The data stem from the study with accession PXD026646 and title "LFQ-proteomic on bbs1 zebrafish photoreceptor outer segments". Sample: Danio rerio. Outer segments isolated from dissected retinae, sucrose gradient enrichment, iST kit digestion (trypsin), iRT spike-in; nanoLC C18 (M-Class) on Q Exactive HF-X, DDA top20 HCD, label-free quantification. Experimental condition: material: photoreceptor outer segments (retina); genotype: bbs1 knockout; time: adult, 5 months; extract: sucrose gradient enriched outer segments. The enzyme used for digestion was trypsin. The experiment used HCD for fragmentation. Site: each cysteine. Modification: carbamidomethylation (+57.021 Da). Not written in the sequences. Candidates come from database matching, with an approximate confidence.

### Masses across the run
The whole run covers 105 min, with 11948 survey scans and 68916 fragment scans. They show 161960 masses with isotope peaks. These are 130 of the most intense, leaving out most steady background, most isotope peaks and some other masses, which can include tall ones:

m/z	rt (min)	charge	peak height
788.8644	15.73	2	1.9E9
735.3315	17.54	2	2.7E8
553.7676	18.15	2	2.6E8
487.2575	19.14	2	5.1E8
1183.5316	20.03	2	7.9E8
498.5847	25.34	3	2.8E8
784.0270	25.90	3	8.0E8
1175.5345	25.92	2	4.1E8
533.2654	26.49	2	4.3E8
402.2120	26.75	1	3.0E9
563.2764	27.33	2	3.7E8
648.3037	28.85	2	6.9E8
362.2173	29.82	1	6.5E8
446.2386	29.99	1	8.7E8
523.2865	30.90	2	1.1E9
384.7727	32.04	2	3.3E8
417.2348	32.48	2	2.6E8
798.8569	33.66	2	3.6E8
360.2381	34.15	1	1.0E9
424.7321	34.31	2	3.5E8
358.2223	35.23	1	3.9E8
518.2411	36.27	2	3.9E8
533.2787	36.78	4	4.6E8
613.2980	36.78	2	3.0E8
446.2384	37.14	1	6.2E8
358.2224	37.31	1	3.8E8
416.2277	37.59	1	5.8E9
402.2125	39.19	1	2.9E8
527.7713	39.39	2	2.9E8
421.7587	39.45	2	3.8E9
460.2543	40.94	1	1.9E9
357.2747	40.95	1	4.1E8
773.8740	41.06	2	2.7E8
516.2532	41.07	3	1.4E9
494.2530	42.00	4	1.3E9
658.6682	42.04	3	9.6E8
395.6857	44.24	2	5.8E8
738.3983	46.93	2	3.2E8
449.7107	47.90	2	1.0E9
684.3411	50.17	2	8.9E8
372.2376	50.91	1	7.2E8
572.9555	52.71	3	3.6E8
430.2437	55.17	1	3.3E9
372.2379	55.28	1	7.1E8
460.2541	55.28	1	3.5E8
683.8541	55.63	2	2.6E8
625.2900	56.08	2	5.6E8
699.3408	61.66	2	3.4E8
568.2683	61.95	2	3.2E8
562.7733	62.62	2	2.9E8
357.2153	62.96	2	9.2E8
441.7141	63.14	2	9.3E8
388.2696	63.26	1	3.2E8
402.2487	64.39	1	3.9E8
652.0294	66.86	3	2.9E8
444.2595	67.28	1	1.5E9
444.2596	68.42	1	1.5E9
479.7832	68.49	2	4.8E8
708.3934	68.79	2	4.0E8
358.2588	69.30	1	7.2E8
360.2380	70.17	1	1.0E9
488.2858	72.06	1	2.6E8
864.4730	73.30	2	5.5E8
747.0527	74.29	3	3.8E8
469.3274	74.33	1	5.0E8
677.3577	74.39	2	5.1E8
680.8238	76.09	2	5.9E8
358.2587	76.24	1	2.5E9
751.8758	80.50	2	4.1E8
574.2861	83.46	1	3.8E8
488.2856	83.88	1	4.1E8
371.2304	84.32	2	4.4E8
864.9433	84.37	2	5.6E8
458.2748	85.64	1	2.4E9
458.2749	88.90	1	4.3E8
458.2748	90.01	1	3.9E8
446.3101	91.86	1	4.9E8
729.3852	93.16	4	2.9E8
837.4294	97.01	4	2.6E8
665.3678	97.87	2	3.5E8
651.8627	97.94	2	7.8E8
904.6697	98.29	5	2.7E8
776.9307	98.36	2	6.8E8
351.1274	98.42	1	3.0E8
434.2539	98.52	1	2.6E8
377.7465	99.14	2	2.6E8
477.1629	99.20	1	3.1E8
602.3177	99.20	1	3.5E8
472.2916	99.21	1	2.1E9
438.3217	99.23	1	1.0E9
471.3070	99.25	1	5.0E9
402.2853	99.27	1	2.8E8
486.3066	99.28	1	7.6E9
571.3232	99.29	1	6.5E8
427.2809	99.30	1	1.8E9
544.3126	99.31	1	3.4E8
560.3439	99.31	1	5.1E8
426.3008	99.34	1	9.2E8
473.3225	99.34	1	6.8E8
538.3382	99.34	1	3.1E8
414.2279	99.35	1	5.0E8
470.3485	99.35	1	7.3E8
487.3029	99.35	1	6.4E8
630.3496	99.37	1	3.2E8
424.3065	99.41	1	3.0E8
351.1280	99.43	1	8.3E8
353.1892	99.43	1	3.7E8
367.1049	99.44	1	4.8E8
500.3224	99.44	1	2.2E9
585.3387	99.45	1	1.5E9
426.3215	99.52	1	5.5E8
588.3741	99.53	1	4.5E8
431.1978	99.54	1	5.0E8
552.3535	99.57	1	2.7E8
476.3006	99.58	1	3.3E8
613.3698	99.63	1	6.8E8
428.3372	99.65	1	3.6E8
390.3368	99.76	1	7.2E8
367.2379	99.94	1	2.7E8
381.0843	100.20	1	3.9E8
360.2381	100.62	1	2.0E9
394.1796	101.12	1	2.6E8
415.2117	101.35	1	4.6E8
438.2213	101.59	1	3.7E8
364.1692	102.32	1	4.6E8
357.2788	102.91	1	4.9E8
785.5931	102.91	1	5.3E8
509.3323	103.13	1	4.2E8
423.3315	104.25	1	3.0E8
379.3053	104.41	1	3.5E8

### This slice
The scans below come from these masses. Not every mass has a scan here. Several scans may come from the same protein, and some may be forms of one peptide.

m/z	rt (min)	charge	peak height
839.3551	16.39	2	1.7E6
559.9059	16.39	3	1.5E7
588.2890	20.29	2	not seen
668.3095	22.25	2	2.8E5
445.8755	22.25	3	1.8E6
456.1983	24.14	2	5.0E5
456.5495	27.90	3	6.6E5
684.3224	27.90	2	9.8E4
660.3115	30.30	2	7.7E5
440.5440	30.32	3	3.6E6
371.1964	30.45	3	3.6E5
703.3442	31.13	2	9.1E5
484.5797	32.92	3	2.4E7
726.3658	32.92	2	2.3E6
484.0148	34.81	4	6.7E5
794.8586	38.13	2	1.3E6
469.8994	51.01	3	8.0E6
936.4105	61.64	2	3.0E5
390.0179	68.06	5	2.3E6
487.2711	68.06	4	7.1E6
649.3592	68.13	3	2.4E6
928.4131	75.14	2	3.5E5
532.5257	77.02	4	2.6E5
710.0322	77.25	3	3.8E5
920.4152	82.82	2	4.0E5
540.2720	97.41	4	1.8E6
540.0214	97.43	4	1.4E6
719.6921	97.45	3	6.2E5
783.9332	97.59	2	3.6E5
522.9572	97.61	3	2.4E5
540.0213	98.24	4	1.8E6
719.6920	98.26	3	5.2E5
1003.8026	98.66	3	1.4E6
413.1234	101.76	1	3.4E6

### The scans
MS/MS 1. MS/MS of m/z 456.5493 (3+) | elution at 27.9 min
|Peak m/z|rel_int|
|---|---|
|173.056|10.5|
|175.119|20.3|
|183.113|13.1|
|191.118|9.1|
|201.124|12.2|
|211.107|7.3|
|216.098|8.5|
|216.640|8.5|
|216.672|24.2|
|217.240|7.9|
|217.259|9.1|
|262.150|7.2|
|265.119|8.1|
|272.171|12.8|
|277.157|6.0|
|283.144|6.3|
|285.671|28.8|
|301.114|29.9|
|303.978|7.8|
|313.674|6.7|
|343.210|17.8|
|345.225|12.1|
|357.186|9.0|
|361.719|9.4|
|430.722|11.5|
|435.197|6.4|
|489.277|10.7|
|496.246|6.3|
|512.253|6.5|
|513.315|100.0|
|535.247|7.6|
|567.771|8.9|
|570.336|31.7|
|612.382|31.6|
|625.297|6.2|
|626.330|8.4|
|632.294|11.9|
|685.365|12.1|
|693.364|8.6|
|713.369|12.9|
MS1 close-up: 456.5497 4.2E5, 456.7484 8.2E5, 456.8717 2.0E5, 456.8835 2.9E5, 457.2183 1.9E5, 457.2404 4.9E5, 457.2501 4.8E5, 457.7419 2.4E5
Fragment ions:
- 175.119: y1
- 713.369: y6
- 632.294: y10-NH3²⁺
- 430.722: y7²⁺
- 489.277: y4
- 357.186: y6²⁺
- 567.771: y9-H2O²⁺
- 216.098: b2
- 626.330: y5
- 313.674: y5²⁺
- 512.253: y8²⁺
Best match: SQEYFSHNTVR
Confidence in the match: secure, 99%
Looks chimeric with: GDQVGIAPR (2+, m/z 456.75): b2 173.056, y2 272.171, b3 301.114, y3 343.210, y5 513.315, y6 612.382

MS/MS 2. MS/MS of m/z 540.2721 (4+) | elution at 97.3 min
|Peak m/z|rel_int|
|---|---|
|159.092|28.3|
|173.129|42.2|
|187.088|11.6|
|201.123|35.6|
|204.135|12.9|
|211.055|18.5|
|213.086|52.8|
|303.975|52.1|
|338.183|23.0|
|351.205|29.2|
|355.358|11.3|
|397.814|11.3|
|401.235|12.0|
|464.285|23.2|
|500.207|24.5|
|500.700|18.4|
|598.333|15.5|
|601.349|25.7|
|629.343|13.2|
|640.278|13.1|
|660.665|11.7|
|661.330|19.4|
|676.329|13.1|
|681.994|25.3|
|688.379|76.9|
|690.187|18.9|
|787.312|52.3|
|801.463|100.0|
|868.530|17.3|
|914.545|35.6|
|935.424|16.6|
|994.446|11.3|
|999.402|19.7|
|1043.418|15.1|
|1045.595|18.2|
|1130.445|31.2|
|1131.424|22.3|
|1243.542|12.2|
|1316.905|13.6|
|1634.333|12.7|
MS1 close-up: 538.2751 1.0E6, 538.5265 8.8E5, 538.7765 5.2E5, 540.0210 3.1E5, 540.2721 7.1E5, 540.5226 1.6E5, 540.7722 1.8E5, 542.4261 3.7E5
Fragment ions:
- 801.463: y7
- 688.379: y6
- 213.086: int. PD
- 173.129: a2
- 914.545: y8
- 201.123: b2
- 351.205: y3
- 159.092: Imm-W
- 601.349: y5
- 681.994: y18³⁺
- 464.285: y4
- 338.183: int. ISH
- 1045.595: y9
- 629.343: y11²⁺
- 204.135: y2
- 1243.542: b11
- 401.235: y7²⁺
Best match: ISGWTHAM[+15.9949]PDMIISHLFGK as its M+1 isotope
Confidence in the match: secure, 98%

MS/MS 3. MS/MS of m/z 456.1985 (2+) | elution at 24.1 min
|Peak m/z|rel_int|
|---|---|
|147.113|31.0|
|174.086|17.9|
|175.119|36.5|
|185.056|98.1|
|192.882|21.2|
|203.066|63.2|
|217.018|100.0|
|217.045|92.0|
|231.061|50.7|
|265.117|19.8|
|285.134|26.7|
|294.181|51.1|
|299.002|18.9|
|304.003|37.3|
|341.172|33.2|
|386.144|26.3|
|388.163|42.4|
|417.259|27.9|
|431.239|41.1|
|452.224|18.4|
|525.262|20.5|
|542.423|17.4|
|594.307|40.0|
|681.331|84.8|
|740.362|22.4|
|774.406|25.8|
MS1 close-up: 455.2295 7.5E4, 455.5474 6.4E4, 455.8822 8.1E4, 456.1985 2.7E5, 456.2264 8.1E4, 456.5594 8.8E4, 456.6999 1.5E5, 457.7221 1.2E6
Fragment ions:
- 681.331: y5
- 203.066: a2
- 294.181: y2
- 231.061: b2
- 388.163: int. SYH
- 431.239: y3
- 594.307: y4
- 341.172: y5²⁺
- 147.113: y1
Best match: DDSYHFK
Confidence in the match: secure, 99%

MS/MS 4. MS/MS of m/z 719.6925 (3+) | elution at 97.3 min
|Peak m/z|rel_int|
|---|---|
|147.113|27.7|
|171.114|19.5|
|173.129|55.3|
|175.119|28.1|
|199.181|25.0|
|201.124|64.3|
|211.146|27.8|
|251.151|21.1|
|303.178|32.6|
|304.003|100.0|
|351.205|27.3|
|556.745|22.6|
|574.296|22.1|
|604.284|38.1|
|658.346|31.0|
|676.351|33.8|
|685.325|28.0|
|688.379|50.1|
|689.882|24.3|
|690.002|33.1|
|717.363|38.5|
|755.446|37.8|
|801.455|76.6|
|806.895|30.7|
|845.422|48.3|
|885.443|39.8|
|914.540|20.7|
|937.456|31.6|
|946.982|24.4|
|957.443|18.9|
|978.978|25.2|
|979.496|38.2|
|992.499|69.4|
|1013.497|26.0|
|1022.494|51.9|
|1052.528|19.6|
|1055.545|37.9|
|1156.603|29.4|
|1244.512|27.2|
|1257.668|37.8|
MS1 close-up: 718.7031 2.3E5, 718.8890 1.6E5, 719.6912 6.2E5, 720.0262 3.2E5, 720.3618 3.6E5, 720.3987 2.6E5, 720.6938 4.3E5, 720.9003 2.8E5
Fragment ions:
- 801.455: y7
- 201.124: b2
- 173.129: a2
- 1022.494: y18²⁺
- 688.379: y6
- 1257.668: y11
- 147.113: y1
- 351.205: y3
- 1013.497: y18-H2O²⁺
- 978.978: y17²⁺
- 946.982: y17-CH4SO²⁺
- 556.745: b10²⁺
- 914.540: y8
Best match: ISGWTHAM[+15.9949]PDMIISHLFGK
Confidence in the match: secure, 99%
Looks chimeric with: ADNFFQLWDGAR (2+, m/z 720.34): y1 175.119, y3 303.178, y5 604.284, y7 845.422, y8 992.499

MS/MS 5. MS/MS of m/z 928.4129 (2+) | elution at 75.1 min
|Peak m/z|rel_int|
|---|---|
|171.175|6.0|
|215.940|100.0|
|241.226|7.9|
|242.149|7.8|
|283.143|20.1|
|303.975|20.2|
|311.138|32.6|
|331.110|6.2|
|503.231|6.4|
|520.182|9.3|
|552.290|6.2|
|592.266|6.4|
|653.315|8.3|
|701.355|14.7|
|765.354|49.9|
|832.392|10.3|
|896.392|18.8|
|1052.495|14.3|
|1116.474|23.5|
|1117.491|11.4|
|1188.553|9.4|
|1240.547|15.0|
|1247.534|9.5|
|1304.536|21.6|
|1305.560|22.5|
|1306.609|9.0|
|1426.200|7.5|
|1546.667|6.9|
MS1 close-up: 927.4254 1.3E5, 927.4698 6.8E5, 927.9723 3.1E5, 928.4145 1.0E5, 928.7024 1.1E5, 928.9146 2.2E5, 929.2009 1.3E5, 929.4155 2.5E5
Fragment ions:
- 765.354: y7
- 311.138: b2
- 1116.474: y10
- 1304.536: y12
- 283.143: a2
- 896.392: y8
- 1240.547: y12-CH4SO
- 701.355: y7-CH4SO
- 832.392: y8-CH4SO
Best match: YFIQGMGYMPSASM[+15.9949]TR
Confidence in the match: probable, 90%

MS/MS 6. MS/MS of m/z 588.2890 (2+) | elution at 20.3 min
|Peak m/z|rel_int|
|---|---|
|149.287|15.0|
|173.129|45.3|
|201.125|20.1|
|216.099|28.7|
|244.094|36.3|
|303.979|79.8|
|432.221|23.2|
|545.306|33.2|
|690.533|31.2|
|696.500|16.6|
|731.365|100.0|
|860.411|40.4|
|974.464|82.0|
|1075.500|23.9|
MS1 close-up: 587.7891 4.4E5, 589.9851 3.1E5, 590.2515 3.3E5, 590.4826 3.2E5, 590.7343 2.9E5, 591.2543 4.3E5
Fragment ions:
- 731.365: y6
- 974.464: y8
- 173.129: a2
- 860.411: y7
- 244.094: int. NE
- 545.306: y4
- 216.099: int. TN
- 1075.500: y9
- 432.221: y3
- 201.125: b2
Best match: VTNEGEIQER as its M+1 isotope
Confidence in the match: secure, 99%

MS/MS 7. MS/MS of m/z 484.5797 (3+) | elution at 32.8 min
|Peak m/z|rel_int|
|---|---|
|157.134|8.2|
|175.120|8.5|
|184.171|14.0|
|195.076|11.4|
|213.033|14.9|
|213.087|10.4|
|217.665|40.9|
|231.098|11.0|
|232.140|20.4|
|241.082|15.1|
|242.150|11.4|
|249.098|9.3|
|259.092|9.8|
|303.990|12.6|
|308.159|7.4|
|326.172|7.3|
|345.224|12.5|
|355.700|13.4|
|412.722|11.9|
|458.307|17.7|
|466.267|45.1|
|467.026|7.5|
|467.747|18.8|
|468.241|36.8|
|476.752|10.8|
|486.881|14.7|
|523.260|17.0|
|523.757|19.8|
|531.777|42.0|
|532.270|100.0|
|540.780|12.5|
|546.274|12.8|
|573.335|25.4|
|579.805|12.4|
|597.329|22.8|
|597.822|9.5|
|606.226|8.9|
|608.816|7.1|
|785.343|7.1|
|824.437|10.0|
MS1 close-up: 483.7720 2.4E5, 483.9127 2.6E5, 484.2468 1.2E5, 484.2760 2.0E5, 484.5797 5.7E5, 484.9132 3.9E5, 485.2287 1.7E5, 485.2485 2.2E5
Fragment ions:
- 532.270: y9-NH3²⁺
- 531.777: y9-H2O²⁺
- 468.241: y8-NH3²⁺
- 573.335: y5
- 232.140: y2
- 467.747: y8-H2O²⁺
- 458.307: y4
- 241.082: b2-H2O
- 355.700: y6²⁺
- 540.780: y9²⁺
- 345.224: y3
- 412.722: y7²⁺
- 242.150: int. IQ
- 231.098: a2
- 476.752: y8²⁺
- 824.437: y7
- 259.092: b2
- 175.120: y1
Best match: EEIQQNHDLIGR
Confidence in the match: secure, 99%

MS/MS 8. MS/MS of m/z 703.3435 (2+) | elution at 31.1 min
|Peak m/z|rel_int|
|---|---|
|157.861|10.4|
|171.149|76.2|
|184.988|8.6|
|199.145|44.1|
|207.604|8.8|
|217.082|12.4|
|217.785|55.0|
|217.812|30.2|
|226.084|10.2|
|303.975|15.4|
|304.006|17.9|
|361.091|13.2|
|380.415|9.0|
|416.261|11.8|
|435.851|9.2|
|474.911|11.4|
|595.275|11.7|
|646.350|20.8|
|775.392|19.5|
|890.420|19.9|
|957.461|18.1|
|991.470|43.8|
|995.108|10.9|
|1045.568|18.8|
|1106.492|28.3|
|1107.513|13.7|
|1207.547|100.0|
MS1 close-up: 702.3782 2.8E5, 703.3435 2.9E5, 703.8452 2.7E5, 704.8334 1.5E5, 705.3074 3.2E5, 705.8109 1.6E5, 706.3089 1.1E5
Fragment ions:
- 1207.547: y10
- 171.149: a2
- 199.145: b2
- 991.470: y8
- 1106.492: y9
- 646.350: y5
- 890.420: y7
- 775.392: y6
- 217.082: int. TD
- 416.261: y3
- 595.275: y10-H2O²⁺
Best match: VVTDTDETELQR
Confidence in the match: secure, 99%

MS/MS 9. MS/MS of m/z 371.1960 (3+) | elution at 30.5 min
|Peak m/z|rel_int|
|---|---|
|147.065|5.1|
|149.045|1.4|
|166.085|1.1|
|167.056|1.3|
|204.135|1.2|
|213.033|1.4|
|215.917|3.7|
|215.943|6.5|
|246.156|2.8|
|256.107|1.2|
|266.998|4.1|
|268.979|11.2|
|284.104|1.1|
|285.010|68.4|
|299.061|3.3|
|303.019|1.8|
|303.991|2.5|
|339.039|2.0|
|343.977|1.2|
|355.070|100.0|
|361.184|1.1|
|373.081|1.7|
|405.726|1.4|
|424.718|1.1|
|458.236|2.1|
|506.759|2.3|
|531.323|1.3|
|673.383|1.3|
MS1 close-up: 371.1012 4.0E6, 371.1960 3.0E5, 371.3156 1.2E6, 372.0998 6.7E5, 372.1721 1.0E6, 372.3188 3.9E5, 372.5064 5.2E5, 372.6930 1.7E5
Fragment ions:
- 506.759: y10²⁺
- 405.726: y8²⁺
- 673.383: y7
- 204.135: y2
Best match: VSDHGIGELGK
Confidence in the match: probable, 90%

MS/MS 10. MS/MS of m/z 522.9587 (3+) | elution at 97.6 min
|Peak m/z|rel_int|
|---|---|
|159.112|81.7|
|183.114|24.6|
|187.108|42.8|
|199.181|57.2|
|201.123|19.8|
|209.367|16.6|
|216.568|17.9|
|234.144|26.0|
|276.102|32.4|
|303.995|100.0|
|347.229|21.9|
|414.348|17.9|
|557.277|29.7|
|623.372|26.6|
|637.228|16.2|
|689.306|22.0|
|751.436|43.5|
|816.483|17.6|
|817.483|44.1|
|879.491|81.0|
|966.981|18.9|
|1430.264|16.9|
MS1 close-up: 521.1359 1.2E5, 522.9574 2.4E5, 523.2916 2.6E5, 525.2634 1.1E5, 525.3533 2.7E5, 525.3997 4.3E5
Fragment ions:
- 159.112: a2
- 879.491: y9
- 751.436: y7
- 187.108: b2
- 276.102: int. GM[+15.9949]A
- 557.277: b6-H2O
- 623.372: y5
- 234.144: y2
- 183.114: int. LS-H2O
- 347.229: y3
- 201.123: int. LS
Best match: SVIGM[+15.9949]AIGAGAYILSK
Confidence in the match: probable, 90%

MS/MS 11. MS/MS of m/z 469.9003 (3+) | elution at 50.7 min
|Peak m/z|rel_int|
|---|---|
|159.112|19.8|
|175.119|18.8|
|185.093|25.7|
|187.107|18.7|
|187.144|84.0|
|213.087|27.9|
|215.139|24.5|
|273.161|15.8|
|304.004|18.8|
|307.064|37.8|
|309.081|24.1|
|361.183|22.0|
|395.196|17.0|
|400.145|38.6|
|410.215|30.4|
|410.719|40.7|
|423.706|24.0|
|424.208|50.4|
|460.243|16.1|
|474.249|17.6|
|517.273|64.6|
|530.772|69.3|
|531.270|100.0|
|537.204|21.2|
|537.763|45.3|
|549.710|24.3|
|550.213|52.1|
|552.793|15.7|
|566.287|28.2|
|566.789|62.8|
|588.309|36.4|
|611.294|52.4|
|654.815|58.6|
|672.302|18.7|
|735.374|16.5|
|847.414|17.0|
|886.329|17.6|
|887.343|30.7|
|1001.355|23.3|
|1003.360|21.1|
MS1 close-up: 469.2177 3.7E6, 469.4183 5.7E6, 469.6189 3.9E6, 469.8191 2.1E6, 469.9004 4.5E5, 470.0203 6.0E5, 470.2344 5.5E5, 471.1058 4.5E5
Fragment ions:
- 654.815: y11²⁺
- 611.294: y10²⁺
- 537.763: y9²⁺
- 159.112: a2
- 175.119: y1
- 187.107: b2
- 395.196: y6²⁺
- 273.161: y4²⁺
Best match: VSFGLDEDDRVR
Confidence in the match: secure, 99%
Looks chimeric with: TLFHNPHVNALPDGYEHHDE (5+, m/z 469.22): b2 215.139, y3 400.145, y4 537.204, b7 847.414, y7 886.329, y8 1001.355

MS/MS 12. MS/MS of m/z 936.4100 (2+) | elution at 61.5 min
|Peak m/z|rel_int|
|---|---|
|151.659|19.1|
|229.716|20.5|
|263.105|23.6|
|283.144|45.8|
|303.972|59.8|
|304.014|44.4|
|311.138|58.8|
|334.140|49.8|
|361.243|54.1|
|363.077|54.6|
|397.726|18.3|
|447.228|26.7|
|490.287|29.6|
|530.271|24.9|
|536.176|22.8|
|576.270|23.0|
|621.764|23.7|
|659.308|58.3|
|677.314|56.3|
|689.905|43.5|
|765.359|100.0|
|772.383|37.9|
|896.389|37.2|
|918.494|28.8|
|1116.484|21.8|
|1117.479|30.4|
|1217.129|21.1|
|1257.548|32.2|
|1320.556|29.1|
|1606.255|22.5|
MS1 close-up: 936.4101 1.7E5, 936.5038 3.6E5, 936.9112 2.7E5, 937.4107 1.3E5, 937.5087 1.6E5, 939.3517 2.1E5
Compared with scan 5, this peptide measures about 15.99 Da heavier. Shared peaks include scan 5's b2, y7, y8 and y10. Shifted by that mass: that scan's y12 to 1320.556.
Fragment ions:
- 765.359: y7
- 311.138: b2
- 283.144: a2
- 896.389: y8
- 1320.556: y12
- 1116.484: y10
Best match: YFIQGM[+15.9949]GYMPSASM[+15.9949]TR
Confidence in the match: probable, 90%

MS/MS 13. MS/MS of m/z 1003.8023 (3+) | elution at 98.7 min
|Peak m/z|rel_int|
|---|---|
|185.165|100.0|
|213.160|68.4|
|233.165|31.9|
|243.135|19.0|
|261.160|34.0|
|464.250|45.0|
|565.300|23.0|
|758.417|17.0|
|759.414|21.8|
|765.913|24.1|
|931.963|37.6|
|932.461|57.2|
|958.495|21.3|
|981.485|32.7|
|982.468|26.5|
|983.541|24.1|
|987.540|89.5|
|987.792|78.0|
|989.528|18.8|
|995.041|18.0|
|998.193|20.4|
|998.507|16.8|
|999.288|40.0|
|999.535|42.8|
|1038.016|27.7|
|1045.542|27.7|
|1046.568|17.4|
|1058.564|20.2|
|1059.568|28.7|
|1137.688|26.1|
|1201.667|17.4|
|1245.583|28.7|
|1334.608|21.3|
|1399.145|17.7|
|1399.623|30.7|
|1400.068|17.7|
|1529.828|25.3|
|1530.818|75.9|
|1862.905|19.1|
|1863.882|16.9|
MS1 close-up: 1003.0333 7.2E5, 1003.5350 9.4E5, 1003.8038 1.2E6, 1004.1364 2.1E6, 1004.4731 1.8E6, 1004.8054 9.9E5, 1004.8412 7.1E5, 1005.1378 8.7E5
Fragment ions:
- 185.165: a2
- 213.160: b2
- 464.250: y4
- 981.485: y17²⁺
- 1245.583: y11
- 1038.016: y18²⁺
- 982.468: precursor-CH4SO³⁺
- 565.300: y5
- 1334.608: y23²⁺
- 1862.905: y16
- 1399.145: y24²⁺
Best match: VLEDSDM[+15.9949]ELVFEIEVAEHDVETPYGK
Confidence in the match: probable, 90%

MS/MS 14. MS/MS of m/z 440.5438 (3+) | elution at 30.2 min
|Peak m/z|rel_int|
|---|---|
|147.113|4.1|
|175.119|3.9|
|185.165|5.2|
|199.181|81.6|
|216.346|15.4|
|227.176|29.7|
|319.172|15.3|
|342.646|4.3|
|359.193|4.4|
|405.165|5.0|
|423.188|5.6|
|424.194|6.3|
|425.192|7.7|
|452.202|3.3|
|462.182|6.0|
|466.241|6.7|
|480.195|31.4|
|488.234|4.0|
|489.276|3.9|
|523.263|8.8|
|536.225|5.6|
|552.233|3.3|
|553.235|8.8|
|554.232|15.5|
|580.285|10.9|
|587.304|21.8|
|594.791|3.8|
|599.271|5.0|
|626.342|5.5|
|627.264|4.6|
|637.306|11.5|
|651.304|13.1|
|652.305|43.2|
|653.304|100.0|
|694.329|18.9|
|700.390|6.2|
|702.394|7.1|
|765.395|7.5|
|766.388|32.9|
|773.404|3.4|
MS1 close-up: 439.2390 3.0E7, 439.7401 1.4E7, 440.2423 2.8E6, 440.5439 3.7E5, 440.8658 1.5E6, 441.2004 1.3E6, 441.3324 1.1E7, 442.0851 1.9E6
Fragment ions:
- 626.342: y6
- 175.119: y1
- 489.276: y5
- 594.791: y11²⁺
- 773.404: y7
Best match: MSAEQFHAAATR
Confidence in the match: probable, 90%
Looks chimeric with: HGGGGGGFGGGGFGSR (3+, m/z 440.87): y3 319.172, y4 466.241, b7 480.195, y5 523.263, y6 580.285, b8 627.264, y7 637.306, y8 694.329

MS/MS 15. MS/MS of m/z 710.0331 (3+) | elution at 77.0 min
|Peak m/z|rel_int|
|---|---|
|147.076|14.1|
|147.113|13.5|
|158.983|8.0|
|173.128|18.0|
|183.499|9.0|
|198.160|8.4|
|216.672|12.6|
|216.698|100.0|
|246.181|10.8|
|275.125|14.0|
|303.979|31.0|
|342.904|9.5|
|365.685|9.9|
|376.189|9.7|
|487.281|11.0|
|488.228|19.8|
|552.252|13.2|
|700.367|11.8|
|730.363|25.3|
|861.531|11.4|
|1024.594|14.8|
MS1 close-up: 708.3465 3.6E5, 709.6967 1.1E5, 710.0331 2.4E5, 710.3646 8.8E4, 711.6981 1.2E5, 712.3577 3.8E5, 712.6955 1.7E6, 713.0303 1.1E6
Fragment ions:
- 730.363: b6
- 488.228: b8²⁺
- 1024.594: y8
- 275.125: b2
- 147.113: y1
- 552.252: b9²⁺
- 487.281: b4
- 246.181: y2
- 365.685: b6²⁺
Best match: HHIVNEMNQYNLQLFVK as its M+1 isotope
Confidence in the match: secure, 99%

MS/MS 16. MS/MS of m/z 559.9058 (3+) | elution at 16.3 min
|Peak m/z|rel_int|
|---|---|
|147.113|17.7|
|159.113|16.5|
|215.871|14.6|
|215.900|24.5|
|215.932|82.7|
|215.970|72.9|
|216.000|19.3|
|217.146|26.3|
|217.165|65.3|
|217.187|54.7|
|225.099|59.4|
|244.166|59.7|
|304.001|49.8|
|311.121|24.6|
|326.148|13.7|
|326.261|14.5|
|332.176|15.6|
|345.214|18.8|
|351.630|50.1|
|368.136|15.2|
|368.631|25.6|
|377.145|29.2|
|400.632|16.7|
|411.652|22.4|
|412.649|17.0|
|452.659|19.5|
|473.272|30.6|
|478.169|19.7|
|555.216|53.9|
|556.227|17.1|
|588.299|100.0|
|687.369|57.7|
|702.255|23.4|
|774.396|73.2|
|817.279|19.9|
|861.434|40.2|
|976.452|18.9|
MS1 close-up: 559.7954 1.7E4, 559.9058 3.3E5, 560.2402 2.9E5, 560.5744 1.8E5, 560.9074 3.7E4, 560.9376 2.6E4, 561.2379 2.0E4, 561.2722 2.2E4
Fragment ions:
- 588.299: y5
- 774.396: y7
- 244.166: y2
- 225.099: b2
- 687.369: y6
- 555.216: b5
- 351.630: b6²⁺
- 861.434: y8
- 473.272: y4
- 702.255: b6
- 817.279: b7
- 452.659: b8²⁺
- 976.452: y9
- 345.214: y3
- 147.113: y1
- 400.632: b7-NH3²⁺
- 326.148: b3
Best match: SHTDNM[+15.9949]DSSVDQTPK
Confidence in the match: secure, 99%

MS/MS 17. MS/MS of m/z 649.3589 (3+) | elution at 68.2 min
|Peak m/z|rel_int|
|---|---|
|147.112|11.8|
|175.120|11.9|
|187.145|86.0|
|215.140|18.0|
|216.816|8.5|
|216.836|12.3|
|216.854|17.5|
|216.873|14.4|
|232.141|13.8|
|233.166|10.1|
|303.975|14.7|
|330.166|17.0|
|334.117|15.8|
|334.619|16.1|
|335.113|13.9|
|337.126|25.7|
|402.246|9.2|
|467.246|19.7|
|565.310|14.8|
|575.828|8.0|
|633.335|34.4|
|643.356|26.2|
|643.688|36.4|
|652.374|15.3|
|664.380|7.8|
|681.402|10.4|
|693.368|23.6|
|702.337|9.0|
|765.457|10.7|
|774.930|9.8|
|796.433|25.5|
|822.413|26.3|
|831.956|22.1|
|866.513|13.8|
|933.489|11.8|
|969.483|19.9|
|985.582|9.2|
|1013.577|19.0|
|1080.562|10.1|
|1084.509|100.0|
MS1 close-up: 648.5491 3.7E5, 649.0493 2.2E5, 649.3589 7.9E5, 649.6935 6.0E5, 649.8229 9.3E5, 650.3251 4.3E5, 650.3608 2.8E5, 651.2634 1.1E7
Fragment ions:
- 643.688: precursor-NH3³⁺
- 633.335: b11²⁺
- 643.356: precursor-H2O³⁺
- 796.433: y7
- 831.956: b15²⁺
- 467.246: y8²⁺
- 1013.577: b9
- 652.374: b6
- 866.513: b8
- 933.489: y8
- 147.112: y1
- 765.457: b7
- 681.402: y6
- 1080.562: y9
- 774.930: b14²⁺
- 985.582: a9
- 575.828: b10²⁺
- 664.380: y6-NH3
Best match: ADRPVILTFHDIGLNHK
Confidence in the match: secure, 99%
Looks chimeric with: TIDFEQYAVGR (2+, m/z 649.82): y1 175.120, b2 215.140, y2 232.141, b3 330.166, y4 402.246, y5 565.310, y6 693.368, y7 822.413, y8 969.483, y9 1084.509

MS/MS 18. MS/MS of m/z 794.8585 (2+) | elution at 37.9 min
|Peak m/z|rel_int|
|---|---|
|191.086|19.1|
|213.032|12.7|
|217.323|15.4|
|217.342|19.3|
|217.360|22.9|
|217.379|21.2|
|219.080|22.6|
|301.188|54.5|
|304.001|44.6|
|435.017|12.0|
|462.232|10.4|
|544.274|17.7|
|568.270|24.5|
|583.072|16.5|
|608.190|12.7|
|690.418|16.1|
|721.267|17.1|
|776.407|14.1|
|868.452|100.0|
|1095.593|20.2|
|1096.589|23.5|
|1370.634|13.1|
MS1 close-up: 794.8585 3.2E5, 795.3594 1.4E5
Fragment ions:
- 868.452: y8
- 301.188: y3
- 568.270: int. PQVDQ
- 1096.589: y11+i
- 219.080: b2
- 1095.593: y11
- 191.086: a2
- 544.274: y5
- 721.267: b7
- 1370.634: y13
- 608.190: b6
Best match: M[+15.9949]ADCGGLPQVDQPGK
Confidence in the match: probable, 90%

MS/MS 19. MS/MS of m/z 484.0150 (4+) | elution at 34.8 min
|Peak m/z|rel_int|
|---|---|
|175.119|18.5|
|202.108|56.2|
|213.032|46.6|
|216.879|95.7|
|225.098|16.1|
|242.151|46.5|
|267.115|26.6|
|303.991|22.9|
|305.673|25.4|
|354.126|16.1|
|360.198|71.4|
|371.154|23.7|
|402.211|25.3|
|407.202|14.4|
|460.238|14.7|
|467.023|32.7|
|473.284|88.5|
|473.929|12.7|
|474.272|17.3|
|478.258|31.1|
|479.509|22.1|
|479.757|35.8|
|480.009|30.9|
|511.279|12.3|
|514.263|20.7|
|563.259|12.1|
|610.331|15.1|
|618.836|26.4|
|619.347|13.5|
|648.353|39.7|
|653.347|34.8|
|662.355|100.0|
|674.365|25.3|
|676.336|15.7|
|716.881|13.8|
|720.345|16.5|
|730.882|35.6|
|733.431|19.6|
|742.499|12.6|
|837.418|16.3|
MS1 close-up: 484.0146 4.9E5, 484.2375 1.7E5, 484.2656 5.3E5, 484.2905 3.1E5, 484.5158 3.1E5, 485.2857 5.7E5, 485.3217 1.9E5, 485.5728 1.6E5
Fragment ions:
- 662.355: b12²⁺
- 473.284: y4
- 360.198: y3
- 479.757: precursor-NH3⁴⁺
- 730.882: b13²⁺
- 653.347: b12-H2O²⁺
- 480.009: precursor-NH3⁴⁺+i
- 618.836: b11²⁺
- 305.673: y5²⁺
- 479.509: precursor-H2O⁴⁺
- 514.263: b4
- 175.119: y1
- 225.098: int. SH
- 610.331: y5
- 473.929: y13³⁺
- 511.279: y10²⁺
Best match: RDLEIERPVAGSHINAR
Confidence in the match: probable, 90%

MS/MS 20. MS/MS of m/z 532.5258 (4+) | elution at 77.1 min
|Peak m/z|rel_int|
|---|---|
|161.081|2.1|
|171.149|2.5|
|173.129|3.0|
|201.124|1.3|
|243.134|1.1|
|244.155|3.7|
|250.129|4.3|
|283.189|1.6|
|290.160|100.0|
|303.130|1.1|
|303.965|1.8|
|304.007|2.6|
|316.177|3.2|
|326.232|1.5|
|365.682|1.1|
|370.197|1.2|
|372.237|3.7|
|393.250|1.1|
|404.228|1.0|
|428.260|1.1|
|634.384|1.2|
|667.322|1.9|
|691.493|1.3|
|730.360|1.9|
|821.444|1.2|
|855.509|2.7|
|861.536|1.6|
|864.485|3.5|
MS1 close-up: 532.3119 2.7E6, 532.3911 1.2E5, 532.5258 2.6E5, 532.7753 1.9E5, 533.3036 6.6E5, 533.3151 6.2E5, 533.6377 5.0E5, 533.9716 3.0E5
Fragment ions:
- 730.360: b6
- 861.536: y7
- 370.197: b3-H2O
- 634.384: y5
- 365.682: b6²⁺
- 393.250: y3
Best match: HHIVNEMNQYNLQLFVK
Confidence in the match: probable, 90%

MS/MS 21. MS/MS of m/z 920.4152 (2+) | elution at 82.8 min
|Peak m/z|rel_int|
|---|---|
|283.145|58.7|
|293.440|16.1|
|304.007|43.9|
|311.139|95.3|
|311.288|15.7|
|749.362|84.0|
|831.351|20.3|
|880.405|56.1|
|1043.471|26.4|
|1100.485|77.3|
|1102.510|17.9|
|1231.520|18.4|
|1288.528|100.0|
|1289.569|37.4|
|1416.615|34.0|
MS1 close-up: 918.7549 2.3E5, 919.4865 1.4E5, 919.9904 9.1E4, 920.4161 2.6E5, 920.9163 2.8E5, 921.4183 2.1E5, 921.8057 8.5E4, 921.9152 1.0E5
Compared with scan 5, the neutral mass is about 16.00 Da lighter. Shared peaks include that scan's b2. Shifted by that mass: that scan's y7 to 749.362, y8 to 880.405, y10 to 1100.485, y12 to 1288.528.
Fragment ions:
- 1288.528: y12
- 311.139: b2
- 749.362: y7
- 1100.485: y10
- 283.145: a2
- 880.405: y8
- 1416.615: y13
- 1043.471: y9
- 1231.520: y11
Best match: YFIQGMGYMPSASMTR
Confidence in the match: secure, 99%

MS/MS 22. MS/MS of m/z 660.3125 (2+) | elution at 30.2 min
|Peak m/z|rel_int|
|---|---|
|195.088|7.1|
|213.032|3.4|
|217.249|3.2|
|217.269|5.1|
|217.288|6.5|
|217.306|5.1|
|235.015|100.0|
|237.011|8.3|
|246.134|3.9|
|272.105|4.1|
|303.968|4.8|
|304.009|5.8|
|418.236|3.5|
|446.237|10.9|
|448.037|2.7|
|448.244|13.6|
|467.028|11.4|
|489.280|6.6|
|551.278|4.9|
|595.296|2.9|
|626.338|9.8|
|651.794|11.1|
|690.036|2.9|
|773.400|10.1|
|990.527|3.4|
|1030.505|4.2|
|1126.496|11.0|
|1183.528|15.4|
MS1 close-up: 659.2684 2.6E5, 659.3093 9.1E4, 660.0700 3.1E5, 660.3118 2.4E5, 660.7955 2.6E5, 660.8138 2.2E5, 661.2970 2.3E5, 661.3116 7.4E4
The same neutral mass as scan 14, at another charge and at about the same time. Recurring here: scan 14's y5, y6 and y7.
Fragment ions:
- 651.794: precursor-NH3²⁺
- 773.400: y7
- 626.338: y6
- 489.280: y5
- 551.278: y10²⁺
- 1030.505: y9
- 272.105: b3-H2O
- 418.236: y4
Best match: MSAEQFHAAATR
Confidence in the match: secure, 99%

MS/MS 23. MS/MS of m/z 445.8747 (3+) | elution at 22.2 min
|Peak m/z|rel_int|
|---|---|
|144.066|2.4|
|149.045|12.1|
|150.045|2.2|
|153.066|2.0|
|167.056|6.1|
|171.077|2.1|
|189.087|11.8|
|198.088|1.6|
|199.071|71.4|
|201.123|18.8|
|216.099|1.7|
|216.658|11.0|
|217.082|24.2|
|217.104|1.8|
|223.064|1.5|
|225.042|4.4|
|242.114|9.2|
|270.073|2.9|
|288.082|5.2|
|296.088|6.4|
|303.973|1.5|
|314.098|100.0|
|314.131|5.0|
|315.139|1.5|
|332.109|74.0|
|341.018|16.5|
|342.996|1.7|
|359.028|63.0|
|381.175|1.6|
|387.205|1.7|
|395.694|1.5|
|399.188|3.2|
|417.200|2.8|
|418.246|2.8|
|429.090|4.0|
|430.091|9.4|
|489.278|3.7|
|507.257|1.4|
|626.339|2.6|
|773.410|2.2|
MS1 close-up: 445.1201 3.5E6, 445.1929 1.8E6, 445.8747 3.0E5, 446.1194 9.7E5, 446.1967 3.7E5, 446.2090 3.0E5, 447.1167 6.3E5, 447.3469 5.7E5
Compared with scan 22, this peptide measures about 15.99 Da heavier. Recurring here: that scan's y4, y5, y6 and y7.
Fragment ions:
- 242.114: b3-CH4SO
- 489.278: y5
- 418.246: y4
- 626.339: y6
- 773.410: y7
- 171.077: b2-CH4SO
- 387.205: y7²⁺
Best match: M[+15.9949]SAEQFHAAATR
Confidence in the match: probable, 90%

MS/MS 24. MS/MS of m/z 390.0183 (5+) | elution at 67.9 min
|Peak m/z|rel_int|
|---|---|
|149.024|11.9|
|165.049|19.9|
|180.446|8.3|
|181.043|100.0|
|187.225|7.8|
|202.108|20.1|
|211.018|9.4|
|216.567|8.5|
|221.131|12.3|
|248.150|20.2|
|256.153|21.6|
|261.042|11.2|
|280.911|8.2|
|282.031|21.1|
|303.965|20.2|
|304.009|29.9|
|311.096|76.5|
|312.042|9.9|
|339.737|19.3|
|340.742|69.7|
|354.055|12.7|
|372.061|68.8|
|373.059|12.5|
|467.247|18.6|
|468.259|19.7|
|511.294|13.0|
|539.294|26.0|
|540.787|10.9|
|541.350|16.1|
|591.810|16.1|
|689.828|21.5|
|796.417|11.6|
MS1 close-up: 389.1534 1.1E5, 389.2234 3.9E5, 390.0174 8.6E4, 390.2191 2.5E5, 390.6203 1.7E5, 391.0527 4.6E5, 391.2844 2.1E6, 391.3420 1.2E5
Fragment ions:
- 539.294: b5
- 256.153: y4²⁺
- 467.247: y8²⁺
- 511.294: y4
- 796.417: y7
- 540.787: y9²⁺
Best match: ADRPVILTFHDIGLNHK
Confidence in the match: probable, 90%

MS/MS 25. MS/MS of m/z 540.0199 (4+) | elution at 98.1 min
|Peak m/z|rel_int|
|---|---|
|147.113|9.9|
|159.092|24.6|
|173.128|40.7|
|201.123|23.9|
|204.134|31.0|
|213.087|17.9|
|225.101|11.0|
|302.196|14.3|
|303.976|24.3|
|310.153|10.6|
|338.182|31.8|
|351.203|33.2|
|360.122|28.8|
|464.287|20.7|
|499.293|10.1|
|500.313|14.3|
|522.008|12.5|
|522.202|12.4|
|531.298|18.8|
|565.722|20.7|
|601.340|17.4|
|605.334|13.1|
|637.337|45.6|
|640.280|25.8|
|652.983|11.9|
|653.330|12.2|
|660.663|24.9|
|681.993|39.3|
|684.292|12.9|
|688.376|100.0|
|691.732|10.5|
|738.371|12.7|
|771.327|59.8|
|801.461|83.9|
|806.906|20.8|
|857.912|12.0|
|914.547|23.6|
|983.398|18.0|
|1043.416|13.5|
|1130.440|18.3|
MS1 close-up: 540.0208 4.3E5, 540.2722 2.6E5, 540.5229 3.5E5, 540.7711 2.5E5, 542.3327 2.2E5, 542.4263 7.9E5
Same neutral mass as scan 4, in a different charge state. A modification may sit on another residue here, which would move the fragments between the two sites. Shared peaks include scan 4's b2, y1, y3, y6, y7 and y8.
Fragment ions:
- 688.376: y6
- 801.461: y7
- 637.337: y11²⁺
- 173.128: a2
- 681.993: y18³⁺
- 351.203: y3
- 338.182: int. ISH
- 204.134: y2
- 360.122: int. PDM[+15.9949]
- 159.092: Imm-W
- 201.123: b2
- 914.547: y8
- 806.906: y14²⁺
- 464.287: y4
- 531.298: y9²⁺
- 213.087: int. PD
- 601.340: y5
- 605.334: y11-CH4SO²⁺
- 738.371: y13²⁺
- 652.983: y17³⁺
- 310.153: int. THA
- 499.293: y9-CH4SO²⁺
- 147.113: y1
Best match: ISGWTHAMPDM[+15.9949]IISHLFGK
Confidence in the match: secure, 98%

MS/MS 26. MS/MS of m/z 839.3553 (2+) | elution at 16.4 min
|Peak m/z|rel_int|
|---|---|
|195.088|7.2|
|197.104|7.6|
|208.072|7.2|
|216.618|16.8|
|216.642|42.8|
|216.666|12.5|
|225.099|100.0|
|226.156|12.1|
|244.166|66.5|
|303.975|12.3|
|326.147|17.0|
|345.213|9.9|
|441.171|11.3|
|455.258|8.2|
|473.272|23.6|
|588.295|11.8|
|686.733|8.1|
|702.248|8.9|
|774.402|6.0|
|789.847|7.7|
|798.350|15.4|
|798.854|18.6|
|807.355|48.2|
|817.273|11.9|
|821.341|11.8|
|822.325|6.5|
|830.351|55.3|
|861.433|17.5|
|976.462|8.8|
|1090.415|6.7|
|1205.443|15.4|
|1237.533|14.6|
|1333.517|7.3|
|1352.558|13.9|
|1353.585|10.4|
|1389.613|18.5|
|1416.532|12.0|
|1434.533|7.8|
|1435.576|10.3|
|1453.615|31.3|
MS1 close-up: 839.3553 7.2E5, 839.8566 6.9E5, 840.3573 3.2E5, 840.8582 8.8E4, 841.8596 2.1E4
Same neutral mass as scan 16, in a different charge state and at about the same time. Shared peaks include that scan's b7, y2, y3, y4, y5, y7, y8 and y9.
Fragment ions:
- 225.099: b2
- 244.166: y2
- 830.351: precursor-H2O²⁺
- 807.355: precursor-CH4SO²⁺
- 1453.615: y13
- 473.272: y4
- 1389.613: y13-CH4SO
- 861.433: y8
- 326.147: b3
- 1205.443: b11
- 1237.533: y11
- 1352.558: y12
- 226.156: y2-H2O
- 1416.532: b13-H2O
- 817.273: b7
- 588.295: y5
- 441.171: b4
- 345.213: y3
- 702.248: b6
- 976.462: y9
- 455.258: y4-H2O
- 1434.533: b13
- 197.104: a2
- 1333.517: b12
- 1090.415: b10
- 774.402: y7
Best match: SHTDNM[+15.9949]DSSVDQTPK
Confidence in the match: secure, 99%

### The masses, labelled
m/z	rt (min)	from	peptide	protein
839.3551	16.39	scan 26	SHTDNM[+15.9949]DSSVDQTPK	ndrg1a
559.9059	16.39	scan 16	SHTDNM[+15.9949]DSSVDQTPK	ndrg1a
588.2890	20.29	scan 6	VTNEGEIQER as its M+1 isotope	rp1l1b
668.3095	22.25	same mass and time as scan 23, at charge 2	M[+15.9949]SAEQFHAAATR	chchd6a
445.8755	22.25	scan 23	M[+15.9949]SAEQFHAAATR	chchd6a
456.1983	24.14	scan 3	DDSYHFK	rogdi
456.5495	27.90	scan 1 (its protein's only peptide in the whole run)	SQEYFSHNTVR	ppp3ca (rests on one peptide)
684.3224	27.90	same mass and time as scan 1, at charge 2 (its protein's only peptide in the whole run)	SQEYFSHNTVR	ppp3ca (rests on one peptide)
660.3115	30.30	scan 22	MSAEQFHAAATR	chchd6a
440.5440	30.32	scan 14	MSAEQFHAAATR	chchd6a
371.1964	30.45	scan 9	VSDHGIGELGK	rp1l1b
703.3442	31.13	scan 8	VVTDTDETELQR	eif2s1b
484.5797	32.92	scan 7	EEIQQNHDLIGR	ndrg1a
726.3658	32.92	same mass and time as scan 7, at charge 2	EEIQQNHDLIGR	ndrg1a
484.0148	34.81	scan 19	RDLEIERPVAGSHINAR	ndrg1a
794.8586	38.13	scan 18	M[+15.9949]ADCGGLPQVDQPGK	ndrg1a
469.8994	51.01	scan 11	VSFGLDEDDRVR	chchd6a
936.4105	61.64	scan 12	YFIQGM[+15.9949]GYMPSASM[+15.9949]TR	ndrg1a
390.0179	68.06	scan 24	ADRPVILTFHDIGLNHK	ndrg1a
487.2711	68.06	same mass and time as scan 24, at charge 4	ADRPVILTFHDIGLNHK	ndrg1a
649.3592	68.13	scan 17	ADRPVILTFHDIGLNHK	ndrg1a
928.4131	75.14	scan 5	YFIQGMGYMPSASM[+15.9949]TR	ndrg1a
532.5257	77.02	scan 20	HHIVNEMNQYNLQLFVK	ndrg1a
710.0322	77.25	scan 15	HHIVNEMNQYNLQLFVK as its M+1 isotope	ndrg1a
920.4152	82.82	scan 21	YFIQGMGYMPSASMTR	ndrg1a
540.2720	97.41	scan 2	ISGWTHAM[+15.9949]PDMIISHLFGK as its M+1 isotope	ndrg1a
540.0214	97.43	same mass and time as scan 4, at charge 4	ISGWTHAM[+15.9949]PDMIISHLFGK	ndrg1a
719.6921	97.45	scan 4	ISGWTHAM[+15.9949]PDMIISHLFGK	ndrg1a
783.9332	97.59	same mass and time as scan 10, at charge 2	SVIGM[+15.9949]AIGAGAYILSK	ndrg1a
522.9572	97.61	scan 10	SVIGM[+15.9949]AIGAGAYILSK	ndrg1a
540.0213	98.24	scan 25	ISGWTHAMPDM[+15.9949]IISHLFGK	ndrg1a
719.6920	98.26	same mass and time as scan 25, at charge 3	ISGWTHAMPDM[+15.9949]IISHLFGK	ndrg1a
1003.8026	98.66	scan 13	VLEDSDM[+15.9949]ELVFEIEVAEHDVETPYGK	ndrg1a
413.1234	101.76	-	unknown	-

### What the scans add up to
- Scans 2, 4, 5, 7, 10, 12, 13, 15, 16, 17, 18, 19, 20, 21, 24, 25 and 26: 10 peptides of N-myc downstream-regulated 1a (ndrg1a, A5WW18). These scans cover residues 2-27, 38-54, 117-132, 164-194, 197-213, 219-235, 272-286, 293-308 and 359-373 of its 379 residues.
- Scans 6 and 9: 2 peptides of Rp1-like 1b (rp1l1b, E7F542). These scans cover residues 765-775 and 1373-1382 of its 3919 residues.
- Scans 11, 14, 22 and 23: 2 peptides of MICOS complex subunit mic25a (chchd6a, Q63ZW2). These scans cover residues 11-22 and 170-181 of its 239 residues.